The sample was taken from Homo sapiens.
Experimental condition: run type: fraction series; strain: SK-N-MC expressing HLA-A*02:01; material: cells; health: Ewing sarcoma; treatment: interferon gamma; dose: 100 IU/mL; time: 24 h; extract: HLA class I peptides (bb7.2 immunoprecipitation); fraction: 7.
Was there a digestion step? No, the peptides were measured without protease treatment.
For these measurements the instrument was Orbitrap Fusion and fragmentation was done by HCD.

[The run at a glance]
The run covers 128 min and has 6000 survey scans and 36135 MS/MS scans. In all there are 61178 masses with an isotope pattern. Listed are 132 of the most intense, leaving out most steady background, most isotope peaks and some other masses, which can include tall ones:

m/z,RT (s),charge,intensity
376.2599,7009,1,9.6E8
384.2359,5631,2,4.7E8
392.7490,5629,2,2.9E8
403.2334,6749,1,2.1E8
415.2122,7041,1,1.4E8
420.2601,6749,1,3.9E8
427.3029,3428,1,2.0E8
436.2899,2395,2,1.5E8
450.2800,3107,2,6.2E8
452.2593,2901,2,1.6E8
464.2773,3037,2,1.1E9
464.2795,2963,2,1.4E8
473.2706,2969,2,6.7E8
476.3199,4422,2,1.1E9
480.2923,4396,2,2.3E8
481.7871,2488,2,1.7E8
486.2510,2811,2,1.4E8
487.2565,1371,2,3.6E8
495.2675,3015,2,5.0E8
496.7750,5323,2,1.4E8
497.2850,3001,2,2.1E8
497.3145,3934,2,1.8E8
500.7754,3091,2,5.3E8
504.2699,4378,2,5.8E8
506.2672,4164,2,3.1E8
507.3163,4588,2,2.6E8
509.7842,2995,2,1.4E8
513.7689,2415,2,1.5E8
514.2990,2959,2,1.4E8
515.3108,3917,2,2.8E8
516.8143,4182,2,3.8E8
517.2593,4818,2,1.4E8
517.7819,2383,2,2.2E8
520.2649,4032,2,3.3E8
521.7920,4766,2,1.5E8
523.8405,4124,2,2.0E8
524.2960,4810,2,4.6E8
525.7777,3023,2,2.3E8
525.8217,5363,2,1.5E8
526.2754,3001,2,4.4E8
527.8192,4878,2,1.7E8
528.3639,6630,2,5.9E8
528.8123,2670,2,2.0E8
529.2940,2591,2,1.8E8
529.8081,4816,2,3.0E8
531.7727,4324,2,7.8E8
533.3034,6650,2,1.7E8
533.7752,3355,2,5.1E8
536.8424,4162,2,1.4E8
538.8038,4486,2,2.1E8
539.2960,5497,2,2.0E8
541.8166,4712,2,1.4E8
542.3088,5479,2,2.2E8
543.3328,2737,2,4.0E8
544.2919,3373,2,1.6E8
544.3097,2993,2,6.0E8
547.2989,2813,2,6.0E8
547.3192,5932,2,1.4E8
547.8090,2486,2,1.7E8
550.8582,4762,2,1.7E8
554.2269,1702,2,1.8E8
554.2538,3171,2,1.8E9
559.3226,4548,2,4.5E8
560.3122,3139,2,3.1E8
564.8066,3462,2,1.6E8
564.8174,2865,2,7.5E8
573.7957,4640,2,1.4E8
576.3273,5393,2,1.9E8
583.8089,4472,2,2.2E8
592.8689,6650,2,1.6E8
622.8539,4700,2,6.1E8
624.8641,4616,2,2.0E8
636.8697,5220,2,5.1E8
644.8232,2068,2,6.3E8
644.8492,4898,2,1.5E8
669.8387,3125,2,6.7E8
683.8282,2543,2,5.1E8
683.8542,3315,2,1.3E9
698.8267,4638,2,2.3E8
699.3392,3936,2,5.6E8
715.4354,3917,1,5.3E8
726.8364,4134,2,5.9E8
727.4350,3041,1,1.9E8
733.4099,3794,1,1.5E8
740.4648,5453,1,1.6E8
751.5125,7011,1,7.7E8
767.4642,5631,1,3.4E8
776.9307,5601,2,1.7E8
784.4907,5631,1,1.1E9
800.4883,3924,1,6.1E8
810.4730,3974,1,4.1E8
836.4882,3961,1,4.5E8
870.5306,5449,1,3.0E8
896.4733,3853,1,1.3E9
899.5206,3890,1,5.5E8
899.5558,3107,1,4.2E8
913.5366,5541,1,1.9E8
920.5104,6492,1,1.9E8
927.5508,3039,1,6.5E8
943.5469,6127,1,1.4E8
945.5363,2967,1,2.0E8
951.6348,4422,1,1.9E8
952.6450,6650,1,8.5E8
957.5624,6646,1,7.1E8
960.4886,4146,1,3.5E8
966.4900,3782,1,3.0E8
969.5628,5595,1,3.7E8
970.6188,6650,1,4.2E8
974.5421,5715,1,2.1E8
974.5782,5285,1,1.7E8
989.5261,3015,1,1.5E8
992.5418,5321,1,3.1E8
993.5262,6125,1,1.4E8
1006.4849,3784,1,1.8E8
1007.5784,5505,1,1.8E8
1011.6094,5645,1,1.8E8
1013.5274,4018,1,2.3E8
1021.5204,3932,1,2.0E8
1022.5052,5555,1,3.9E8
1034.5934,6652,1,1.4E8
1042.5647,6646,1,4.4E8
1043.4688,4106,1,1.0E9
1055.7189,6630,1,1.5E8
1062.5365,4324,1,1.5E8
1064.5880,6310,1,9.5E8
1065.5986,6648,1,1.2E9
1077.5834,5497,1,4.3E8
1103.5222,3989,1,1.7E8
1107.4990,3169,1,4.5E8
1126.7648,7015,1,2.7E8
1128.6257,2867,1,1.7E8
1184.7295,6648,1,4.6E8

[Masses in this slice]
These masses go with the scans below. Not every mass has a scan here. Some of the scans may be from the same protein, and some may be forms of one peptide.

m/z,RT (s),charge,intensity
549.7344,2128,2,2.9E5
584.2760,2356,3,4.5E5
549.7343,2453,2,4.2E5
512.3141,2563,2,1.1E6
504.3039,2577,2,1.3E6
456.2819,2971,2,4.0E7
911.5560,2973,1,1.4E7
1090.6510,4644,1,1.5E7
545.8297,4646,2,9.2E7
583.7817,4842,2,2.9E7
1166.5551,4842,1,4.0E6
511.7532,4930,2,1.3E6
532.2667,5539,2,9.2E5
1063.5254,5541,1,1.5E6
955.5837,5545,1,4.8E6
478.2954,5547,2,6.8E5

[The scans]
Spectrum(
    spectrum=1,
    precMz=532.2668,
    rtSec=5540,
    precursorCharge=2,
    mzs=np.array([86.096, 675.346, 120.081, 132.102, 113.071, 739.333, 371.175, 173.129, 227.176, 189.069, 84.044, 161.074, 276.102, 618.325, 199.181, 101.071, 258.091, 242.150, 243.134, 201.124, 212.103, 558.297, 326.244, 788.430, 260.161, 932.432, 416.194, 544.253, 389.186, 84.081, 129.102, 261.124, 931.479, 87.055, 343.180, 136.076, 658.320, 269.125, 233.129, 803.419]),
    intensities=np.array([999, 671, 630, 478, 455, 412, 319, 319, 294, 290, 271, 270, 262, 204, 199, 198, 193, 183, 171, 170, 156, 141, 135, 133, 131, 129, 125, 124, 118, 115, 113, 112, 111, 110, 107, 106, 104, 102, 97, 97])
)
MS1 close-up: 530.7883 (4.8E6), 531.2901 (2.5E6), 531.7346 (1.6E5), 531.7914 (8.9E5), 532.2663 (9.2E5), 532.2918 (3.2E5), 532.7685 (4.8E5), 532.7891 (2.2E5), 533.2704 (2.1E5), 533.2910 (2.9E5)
Fragment annotation:
- Q-NH3 immonium, 84.044
- L/I immonium, 86.096
- N immonium, 87.055
- Q immonium, 101.071
- F immonium, 120.081
- y1, 132.102
- a2, 161.074
- internal SI-CO, 173.129
- b2, 189.069
- internal SI, 201.124
- internal PN, 212.103
- y2-H2O, 242.150
- y2-NH3, 243.134
- b3-H2O, 258.091
- y2, 260.161
- internal GPN, 269.125
- b3, 276.102
- b4-H2O, 371.175
- b4, 389.186
- internal GPNF, 416.194
- y5, 618.325
- y6-NH3, 658.320
- y6, 675.346
- y7, 788.430
- b9, 932.432
ID: GMSIGPNFQL
Assignment confidence: 99%

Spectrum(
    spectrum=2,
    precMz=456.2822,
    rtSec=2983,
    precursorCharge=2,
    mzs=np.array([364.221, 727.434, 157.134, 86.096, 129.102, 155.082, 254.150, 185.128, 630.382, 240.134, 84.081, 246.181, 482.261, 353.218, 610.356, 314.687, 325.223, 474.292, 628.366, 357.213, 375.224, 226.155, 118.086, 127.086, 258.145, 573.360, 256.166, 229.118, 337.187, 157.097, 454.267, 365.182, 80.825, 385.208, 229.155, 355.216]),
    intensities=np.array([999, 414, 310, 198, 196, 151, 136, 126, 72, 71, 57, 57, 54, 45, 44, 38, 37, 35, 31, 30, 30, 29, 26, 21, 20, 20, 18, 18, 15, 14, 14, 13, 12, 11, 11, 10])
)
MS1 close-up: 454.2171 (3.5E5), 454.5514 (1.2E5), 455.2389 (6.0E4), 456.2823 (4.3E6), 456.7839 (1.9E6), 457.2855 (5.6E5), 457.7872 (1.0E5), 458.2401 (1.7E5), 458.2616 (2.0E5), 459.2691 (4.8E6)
Fragment annotation:
- K-NH3 immonium, 84.081
- L/I immonium, 86.096
- y1, 118.086
- internal PG-CO, 127.086
- internal GV-CO, 129.102
- internal PG, 155.082
- internal GV, 157.097
- a2, 157.134
- b2, 185.128
- internal VE, 229.118
- y2-NH3, 229.155
- internal EK-H2O, 240.134
- y2, 246.181
- internal PGV, 254.150
- internal GVV, 256.166
- internal EK, 258.145
- internal PGVV, 353.218
- y7-H2O²⁺, 355.216
- y3-H2O, 357.213
- y7²⁺, 364.221
- y3, 375.224
- internal GVVE, 385.208
- y4, 474.292
- internal PGVVE, 482.261
- y5, 573.360
- internal PGVVEK, 610.356
- y6, 630.382
- y7, 727.434
ID: AIPGVVEKV
Assignment confidence: 99%

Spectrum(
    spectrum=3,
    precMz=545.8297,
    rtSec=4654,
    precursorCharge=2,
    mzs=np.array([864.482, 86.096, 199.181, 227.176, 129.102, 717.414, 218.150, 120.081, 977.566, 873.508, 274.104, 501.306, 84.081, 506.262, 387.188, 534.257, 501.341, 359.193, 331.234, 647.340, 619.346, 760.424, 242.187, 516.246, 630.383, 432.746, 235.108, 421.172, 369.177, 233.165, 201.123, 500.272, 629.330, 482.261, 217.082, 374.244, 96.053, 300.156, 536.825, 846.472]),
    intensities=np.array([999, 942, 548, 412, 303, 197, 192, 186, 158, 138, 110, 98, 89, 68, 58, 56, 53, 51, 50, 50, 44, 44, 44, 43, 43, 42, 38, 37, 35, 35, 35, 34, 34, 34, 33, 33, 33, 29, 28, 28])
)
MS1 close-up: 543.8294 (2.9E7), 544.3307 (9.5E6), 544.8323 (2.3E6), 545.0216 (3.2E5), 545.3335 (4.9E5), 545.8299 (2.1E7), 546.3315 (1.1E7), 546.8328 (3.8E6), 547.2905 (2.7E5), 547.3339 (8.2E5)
Fragment annotation:
- K-NH3 immonium, 84.081
- L/I immonium, 86.096
- F immonium, 120.081
- a2, 199.181
- y2-NH3, 201.123
- internal SE, 217.082
- y2, 218.150
- b2, 227.176
- internal FS, 235.108
- internal IK, 242.187
- internal SEG, 274.104
- internal EGL, 300.156
- y3, 331.234
- b3, 374.244
- internal SEGL, 387.188
- internal FSEG, 421.172
- y8²⁺, 432.746
- b9²⁺, 501.306
- y5, 501.341
- precursor-H2O²⁺, 536.825
- a6, 619.346
- b6-H2O, 629.330
- y6, 630.383
- b6, 647.340
- y7, 717.414
- b7, 760.424
- y8-H2O, 846.472
- y8, 864.482
- b8, 873.508
- y9, 977.566
ID: ILFSEGLIKA
Assignment confidence: 99%

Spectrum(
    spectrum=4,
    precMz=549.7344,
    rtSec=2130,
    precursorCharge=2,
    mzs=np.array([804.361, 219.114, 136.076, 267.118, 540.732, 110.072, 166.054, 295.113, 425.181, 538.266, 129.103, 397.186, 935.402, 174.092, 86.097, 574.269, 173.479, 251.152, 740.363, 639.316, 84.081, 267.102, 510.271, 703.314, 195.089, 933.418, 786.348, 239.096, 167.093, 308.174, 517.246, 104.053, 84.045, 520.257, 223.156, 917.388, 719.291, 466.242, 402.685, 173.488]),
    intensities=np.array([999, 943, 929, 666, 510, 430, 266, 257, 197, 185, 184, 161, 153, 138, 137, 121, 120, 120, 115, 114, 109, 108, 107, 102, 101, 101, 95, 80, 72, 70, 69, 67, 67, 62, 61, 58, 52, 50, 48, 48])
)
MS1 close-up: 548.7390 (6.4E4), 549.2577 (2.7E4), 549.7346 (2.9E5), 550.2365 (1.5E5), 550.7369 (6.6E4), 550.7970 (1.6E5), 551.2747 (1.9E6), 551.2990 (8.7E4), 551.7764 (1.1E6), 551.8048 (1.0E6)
Fragment annotation:
- E-H2O immonium, 84.045
- L/I immonium, 86.097
- M immonium, 104.053
- H immonium, 110.072
- Y immonium, 136.076
- y1, 166.054
- internal GH-CO, 167.093
- internal GH, 195.089
- internal HL-CO, 223.156
- internal HL, 251.152
- y2, 267.102
- a2, 267.118
- b2, 295.113
- internal GHL, 308.174
- y7²⁺, 402.685
- internal TEGH, 425.181
- y5-CH4SO, 510.271
- y4, 517.246
- precursor-H2O²⁺, 540.732
- y5, 574.269
- y6-CH4SO, 639.316
- y6, 703.314
- b6, 719.291
- y7-CH4SO, 740.363
- y7-H2O, 786.348
- y7, 804.361
- y8-H2O, 917.388
- b8, 933.418
- y8, 935.402
ID: YMTEGHLTM[Oxidation]
Assignment confidence: 99%

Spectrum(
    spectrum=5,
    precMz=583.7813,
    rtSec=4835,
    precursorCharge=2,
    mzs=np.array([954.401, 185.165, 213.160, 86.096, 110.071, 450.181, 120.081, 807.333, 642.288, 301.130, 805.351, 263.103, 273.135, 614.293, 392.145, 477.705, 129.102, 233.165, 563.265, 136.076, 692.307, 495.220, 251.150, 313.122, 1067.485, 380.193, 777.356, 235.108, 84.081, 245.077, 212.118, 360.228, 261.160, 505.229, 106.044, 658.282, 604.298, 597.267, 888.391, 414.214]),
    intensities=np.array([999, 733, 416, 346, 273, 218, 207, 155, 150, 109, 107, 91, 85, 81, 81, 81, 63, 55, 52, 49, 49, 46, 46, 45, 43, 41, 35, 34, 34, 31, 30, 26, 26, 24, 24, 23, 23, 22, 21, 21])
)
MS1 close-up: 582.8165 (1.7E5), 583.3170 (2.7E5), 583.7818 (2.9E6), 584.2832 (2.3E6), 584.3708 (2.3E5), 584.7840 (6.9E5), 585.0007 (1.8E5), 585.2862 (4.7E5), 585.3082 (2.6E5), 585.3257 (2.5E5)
Fragment annotation:
- L/I immonium, 86.096
- H immonium, 110.071
- F immonium, 120.081
- Y immonium, 136.076
- a2, 185.165
- b2, 213.160
- internal IF-CO, 233.165
- internal FD-CO, 235.108
- internal DE, 245.077
- internal IH, 251.150
- internal IF, 261.160
- internal FD, 263.103
- internal HY-CO, 273.135
- internal HY, 301.130
- y2, 313.122
- b3, 360.228
- internal EIH, 380.193
- internal FDE, 392.145
- internal IHY, 414.214
- y3, 450.181
- y7²⁺, 477.705
- internal DEIH, 495.220
- internal IFDE, 505.229
- y4, 563.265
- b5, 604.298
- y5, 692.307
- y6, 807.333
- y7, 954.401
- y8, 1067.485
ID: VIFDEIHYM
Assignment confidence: 99%

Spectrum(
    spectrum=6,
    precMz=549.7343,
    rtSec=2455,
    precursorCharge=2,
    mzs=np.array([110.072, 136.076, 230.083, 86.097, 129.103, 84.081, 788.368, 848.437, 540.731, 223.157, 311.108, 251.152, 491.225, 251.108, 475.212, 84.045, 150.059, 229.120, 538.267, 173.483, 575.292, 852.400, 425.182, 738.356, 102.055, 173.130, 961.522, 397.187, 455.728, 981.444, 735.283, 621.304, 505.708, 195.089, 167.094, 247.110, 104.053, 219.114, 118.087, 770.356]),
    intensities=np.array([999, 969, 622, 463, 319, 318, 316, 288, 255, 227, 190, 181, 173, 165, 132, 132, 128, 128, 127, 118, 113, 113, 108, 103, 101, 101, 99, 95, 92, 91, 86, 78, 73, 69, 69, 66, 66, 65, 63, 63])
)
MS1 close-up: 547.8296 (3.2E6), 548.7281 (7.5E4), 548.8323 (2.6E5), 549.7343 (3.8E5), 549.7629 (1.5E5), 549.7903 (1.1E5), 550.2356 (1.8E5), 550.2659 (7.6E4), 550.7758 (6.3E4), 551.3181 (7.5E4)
Fragment annotation:
- E-H2O immonium, 84.045
- L/I immonium, 86.097
- E immonium, 102.055
- M immonium, 104.053
- H immonium, 110.072
- Y immonium, 136.076
- y1, 150.059
- internal GH-CO, 167.094
- internal GH, 195.089
- internal HL-CO, 223.157
- b2-CH4SO, 247.110
- y2, 251.108
- internal HL, 251.152
- b2, 311.108
- internal TEGH, 425.182
- b8²⁺, 475.212
- precursor-H2O²⁺, 540.731
- b6, 735.283
- y7-H2O, 770.356
- y7, 788.368
ID: YM[Oxidation]TEGHLTM
Assignment confidence: 99%

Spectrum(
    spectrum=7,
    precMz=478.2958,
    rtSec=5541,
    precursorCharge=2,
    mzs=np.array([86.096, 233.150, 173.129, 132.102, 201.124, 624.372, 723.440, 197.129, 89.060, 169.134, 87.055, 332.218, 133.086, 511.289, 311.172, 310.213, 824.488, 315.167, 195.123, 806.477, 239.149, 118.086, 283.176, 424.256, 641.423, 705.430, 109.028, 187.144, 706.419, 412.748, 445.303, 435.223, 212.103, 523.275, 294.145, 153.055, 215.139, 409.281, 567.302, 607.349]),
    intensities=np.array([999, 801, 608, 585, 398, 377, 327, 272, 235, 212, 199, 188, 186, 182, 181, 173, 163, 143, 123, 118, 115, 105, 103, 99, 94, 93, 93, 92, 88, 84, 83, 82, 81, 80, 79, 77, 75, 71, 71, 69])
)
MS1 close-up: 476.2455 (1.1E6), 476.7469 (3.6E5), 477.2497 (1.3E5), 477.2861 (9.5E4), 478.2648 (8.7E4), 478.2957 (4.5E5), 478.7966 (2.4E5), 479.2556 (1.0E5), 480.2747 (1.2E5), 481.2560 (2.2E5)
Fragment annotation:
- L/I immonium, 86.096
- N immonium, 87.055
- y1, 132.102
- internal PV-CO, 169.134
- a2, 173.129
- internal PV, 197.129
- b2, 201.124
- internal NP, 212.103
- y2-H2O, 215.139
- y2, 233.150
- internal PVI, 310.213
- internal NPV, 311.172
- b3, 315.167
- y3, 332.218
- internal PVIV, 409.281
- internal LNPV, 424.256
- y4, 445.303
- b5, 511.289
- b6-NH3, 607.349
- b6, 624.372
- y6, 641.423
- b7-H2O, 705.430
- b7-NH3, 706.419
- b7, 723.440
- b8-H2O, 806.477
- b8, 824.488
ID: SLNPVIVTL
Assignment confidence: 99%

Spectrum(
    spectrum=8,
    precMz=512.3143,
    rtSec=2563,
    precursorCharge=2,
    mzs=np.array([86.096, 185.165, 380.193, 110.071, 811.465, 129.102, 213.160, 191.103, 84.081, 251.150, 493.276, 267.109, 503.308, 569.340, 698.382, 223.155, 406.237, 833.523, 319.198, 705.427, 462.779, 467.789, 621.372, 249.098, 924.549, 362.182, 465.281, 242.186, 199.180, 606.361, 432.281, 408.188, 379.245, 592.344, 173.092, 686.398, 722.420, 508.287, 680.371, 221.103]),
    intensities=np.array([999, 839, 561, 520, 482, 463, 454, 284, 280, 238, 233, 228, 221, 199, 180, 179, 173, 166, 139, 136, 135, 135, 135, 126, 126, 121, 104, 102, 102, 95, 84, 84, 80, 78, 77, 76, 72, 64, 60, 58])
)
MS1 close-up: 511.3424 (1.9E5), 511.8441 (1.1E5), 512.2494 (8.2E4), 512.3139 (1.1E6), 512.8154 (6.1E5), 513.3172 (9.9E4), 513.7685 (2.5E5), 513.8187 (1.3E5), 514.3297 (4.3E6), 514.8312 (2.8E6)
Fragment annotation:
- K-NH3 immonium, 84.081
- L/I immonium, 86.096
- H immonium, 110.071
- y2-H2O, 173.092
- a2, 185.165
- y2, 191.103
- b2, 213.160
- internal HL-CO, 223.155
- internal LK, 242.186
- internal EH-H2O, 249.098
- internal HL, 251.150
- internal EH, 267.109
- y3, 319.198
- internal LEH-H2O, 362.182
- internal HLK, 379.245
- internal LEH, 380.193
- y7²⁺, 406.237
- y4, 432.281
- y8²⁺, 462.779
- b8²⁺, 467.789
- internal LLEH, 493.276
- precursor-H2O²⁺, 503.308
- internal EHLK, 508.287
- y5, 569.340
- b5, 592.344
- y6-H2O, 680.371
- y6, 698.382
- b6, 705.427
- y7, 811.465
- b7, 833.523
- y8, 924.549
ID: VLLEHLKTA
Assignment confidence: 99%

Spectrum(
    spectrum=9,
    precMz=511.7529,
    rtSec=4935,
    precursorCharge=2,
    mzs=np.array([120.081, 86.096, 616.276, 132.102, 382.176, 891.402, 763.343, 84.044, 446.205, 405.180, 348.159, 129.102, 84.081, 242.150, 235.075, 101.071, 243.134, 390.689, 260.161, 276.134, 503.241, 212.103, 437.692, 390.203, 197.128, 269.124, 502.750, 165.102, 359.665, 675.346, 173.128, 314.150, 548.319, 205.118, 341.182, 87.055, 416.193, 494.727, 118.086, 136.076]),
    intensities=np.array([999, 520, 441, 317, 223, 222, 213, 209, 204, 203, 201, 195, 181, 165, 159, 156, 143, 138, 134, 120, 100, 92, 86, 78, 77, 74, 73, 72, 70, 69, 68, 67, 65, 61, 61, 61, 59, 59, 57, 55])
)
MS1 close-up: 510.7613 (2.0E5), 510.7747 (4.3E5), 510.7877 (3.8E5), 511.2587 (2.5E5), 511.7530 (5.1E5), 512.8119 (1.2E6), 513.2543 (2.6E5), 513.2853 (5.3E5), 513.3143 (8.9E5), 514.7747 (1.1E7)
Against scan 1, the neutral mass is about 41.03 Da lighter. Shared peaks include that scan's y1, y2 and y6. Shifted by that mass: that scan's b3 to 235.075 (b2 here), b4 to 348.159 (b3 here), b9 to 891.402 (b8 here).
Fragment annotation:
- Q-NH3 immonium, 84.044
- L/I immonium, 86.096
- N immonium, 87.055
- Q immonium, 101.071
- F immonium, 120.081
- y1, 132.102
- internal PN, 212.103
- b2, 235.075
- y2-H2O, 242.150
- y2-NH3, 243.134
- y2, 260.161
- internal GPN, 269.124
- internal FQ, 276.134
- b4-CH4SO, 341.182
- b3, 348.159
- y3-NH3, 390.203
- b4, 405.180
- internal GPNF, 416.193
- precursor-H2O²⁺, 502.750
- precursor-NH3²⁺, 503.241
- b6, 616.276
- y6, 675.346
- b7, 763.343
- b8, 891.402
ID: M[Oxidation]SIGPNFQL
Assignment confidence: 99%

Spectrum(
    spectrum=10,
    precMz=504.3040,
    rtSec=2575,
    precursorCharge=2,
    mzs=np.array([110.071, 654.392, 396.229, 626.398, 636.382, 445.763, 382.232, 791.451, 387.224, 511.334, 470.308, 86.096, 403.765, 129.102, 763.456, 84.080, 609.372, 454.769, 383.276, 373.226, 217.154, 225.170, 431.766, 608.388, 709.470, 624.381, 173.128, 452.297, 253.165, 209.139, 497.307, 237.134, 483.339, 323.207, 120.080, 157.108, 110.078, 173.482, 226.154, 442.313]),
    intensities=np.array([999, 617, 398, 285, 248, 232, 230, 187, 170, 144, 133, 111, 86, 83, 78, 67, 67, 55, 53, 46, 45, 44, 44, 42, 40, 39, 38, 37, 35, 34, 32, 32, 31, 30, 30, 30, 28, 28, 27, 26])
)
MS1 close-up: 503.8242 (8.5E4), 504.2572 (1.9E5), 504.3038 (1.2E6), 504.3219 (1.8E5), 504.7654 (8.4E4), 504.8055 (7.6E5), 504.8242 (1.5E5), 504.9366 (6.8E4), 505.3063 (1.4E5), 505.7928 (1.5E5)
Fragment annotation:
- L/I immonium, 86.096
- H immonium, 110.071
- internal HV-CO, 209.139
- y2, 217.154
- internal HV, 237.134
- b2-NH3, 253.165
- b3, 383.276
- b7-H2O²⁺, 387.224
- b7²⁺, 396.229
- a4, 442.313
- b8²⁺, 445.763
- b4-H2O, 452.297
- b4, 470.308
- a6, 626.398
- b6-H2O, 636.382
- b6, 654.392
- a7, 763.456
- b7, 791.451
ID: RLLSPSHVV
Assignment confidence: 99%

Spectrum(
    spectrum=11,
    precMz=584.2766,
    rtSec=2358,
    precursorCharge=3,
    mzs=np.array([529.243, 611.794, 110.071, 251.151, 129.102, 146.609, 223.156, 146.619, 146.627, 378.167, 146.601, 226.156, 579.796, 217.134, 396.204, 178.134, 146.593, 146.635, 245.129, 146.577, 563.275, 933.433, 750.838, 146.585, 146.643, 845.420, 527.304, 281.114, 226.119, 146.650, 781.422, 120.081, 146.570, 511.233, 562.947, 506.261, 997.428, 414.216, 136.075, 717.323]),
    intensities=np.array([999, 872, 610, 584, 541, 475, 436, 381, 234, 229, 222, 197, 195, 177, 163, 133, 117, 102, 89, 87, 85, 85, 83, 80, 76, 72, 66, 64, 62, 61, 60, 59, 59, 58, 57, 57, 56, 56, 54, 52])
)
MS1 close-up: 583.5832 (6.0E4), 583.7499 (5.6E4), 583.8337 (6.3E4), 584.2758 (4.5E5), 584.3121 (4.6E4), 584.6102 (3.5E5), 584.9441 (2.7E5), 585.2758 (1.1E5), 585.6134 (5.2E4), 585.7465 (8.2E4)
Fragment annotation:
- H immonium, 110.071
- F immonium, 120.081
- Y immonium, 136.075
- internal PF-CO, 217.134
- a2, 223.156
- internal PK, 226.156
- internal PF, 245.129
- b2, 251.151
- y2, 281.114
- y3, 378.167
- b3-H2O, 396.204
- b3, 414.216
- y4, 506.261
- b4-H2O, 511.233
- b4, 529.243
- precursor-CH4SO³⁺, 562.947
- y10-CH4SO²⁺, 579.796
- y10²⁺, 611.794
- internal PKM[Oxidation]QTD, 717.323
- y12²⁺, 750.838
- y8-CH4SO, 933.433
- y8, 997.428
ID: HLYDPKM[Oxidation]QTDKPFD
Assignment confidence: 99%

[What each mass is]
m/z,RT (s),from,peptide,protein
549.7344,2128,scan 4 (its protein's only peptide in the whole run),YMTEGHLTM[Oxidation],DYRK1A (rests on one peptide)
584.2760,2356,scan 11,HLYDPKM[Oxidation]QTDKPFD,CNN3
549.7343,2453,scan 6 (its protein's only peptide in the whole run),YM[Oxidation]TEGHLTM,DYRK1A (rests on one peptide)
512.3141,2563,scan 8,VLLEHLKTA,NOL9
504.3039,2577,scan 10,RLLSPSHVV,NOL9
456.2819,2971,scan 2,AIPGVVEKV,MTREX
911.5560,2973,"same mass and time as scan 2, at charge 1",AIPGVVEKV,MTREX
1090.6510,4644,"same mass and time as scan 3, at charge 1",ILFSEGLIKA,MTREX
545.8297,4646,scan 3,ILFSEGLIKA,MTREX
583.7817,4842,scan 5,VIFDEIHYM,MTREX
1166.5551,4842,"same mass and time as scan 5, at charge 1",VIFDEIHYM,MTREX
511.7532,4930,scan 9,M[Oxidation]SIGPNFQL,CNN3
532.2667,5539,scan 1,GMSIGPNFQL,CNN3
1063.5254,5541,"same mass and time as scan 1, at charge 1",GMSIGPNFQL,CNN3
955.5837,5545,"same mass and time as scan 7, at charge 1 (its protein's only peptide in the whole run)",SLNPVIVTL,PKHD1 (rests on one peptide)
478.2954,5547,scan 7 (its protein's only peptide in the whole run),SLNPVIVTL,PKHD1 (rests on one peptide)

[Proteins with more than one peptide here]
- Scans 1, 9 and 11: 3 peptides of Calponin-3 (CNN3, Q15417). These scans cover residues 41-50 and 187-200 of its 329 residues.
- Scans 2, 3 and 5: 3 peptides of Exosome RNA helicase MTR4 (MTREX, P42285). These scans cover residues 249-257, 469-478 and 597-605 of its 1042 residues.
- Scans 8 and 10: 2 peptides of Polynucleotide 5'-hydroxyl-kinase NOL9 (NOL9, Q5SY16). These scans cover residues 222-230 and 424-432 of its 702 residues.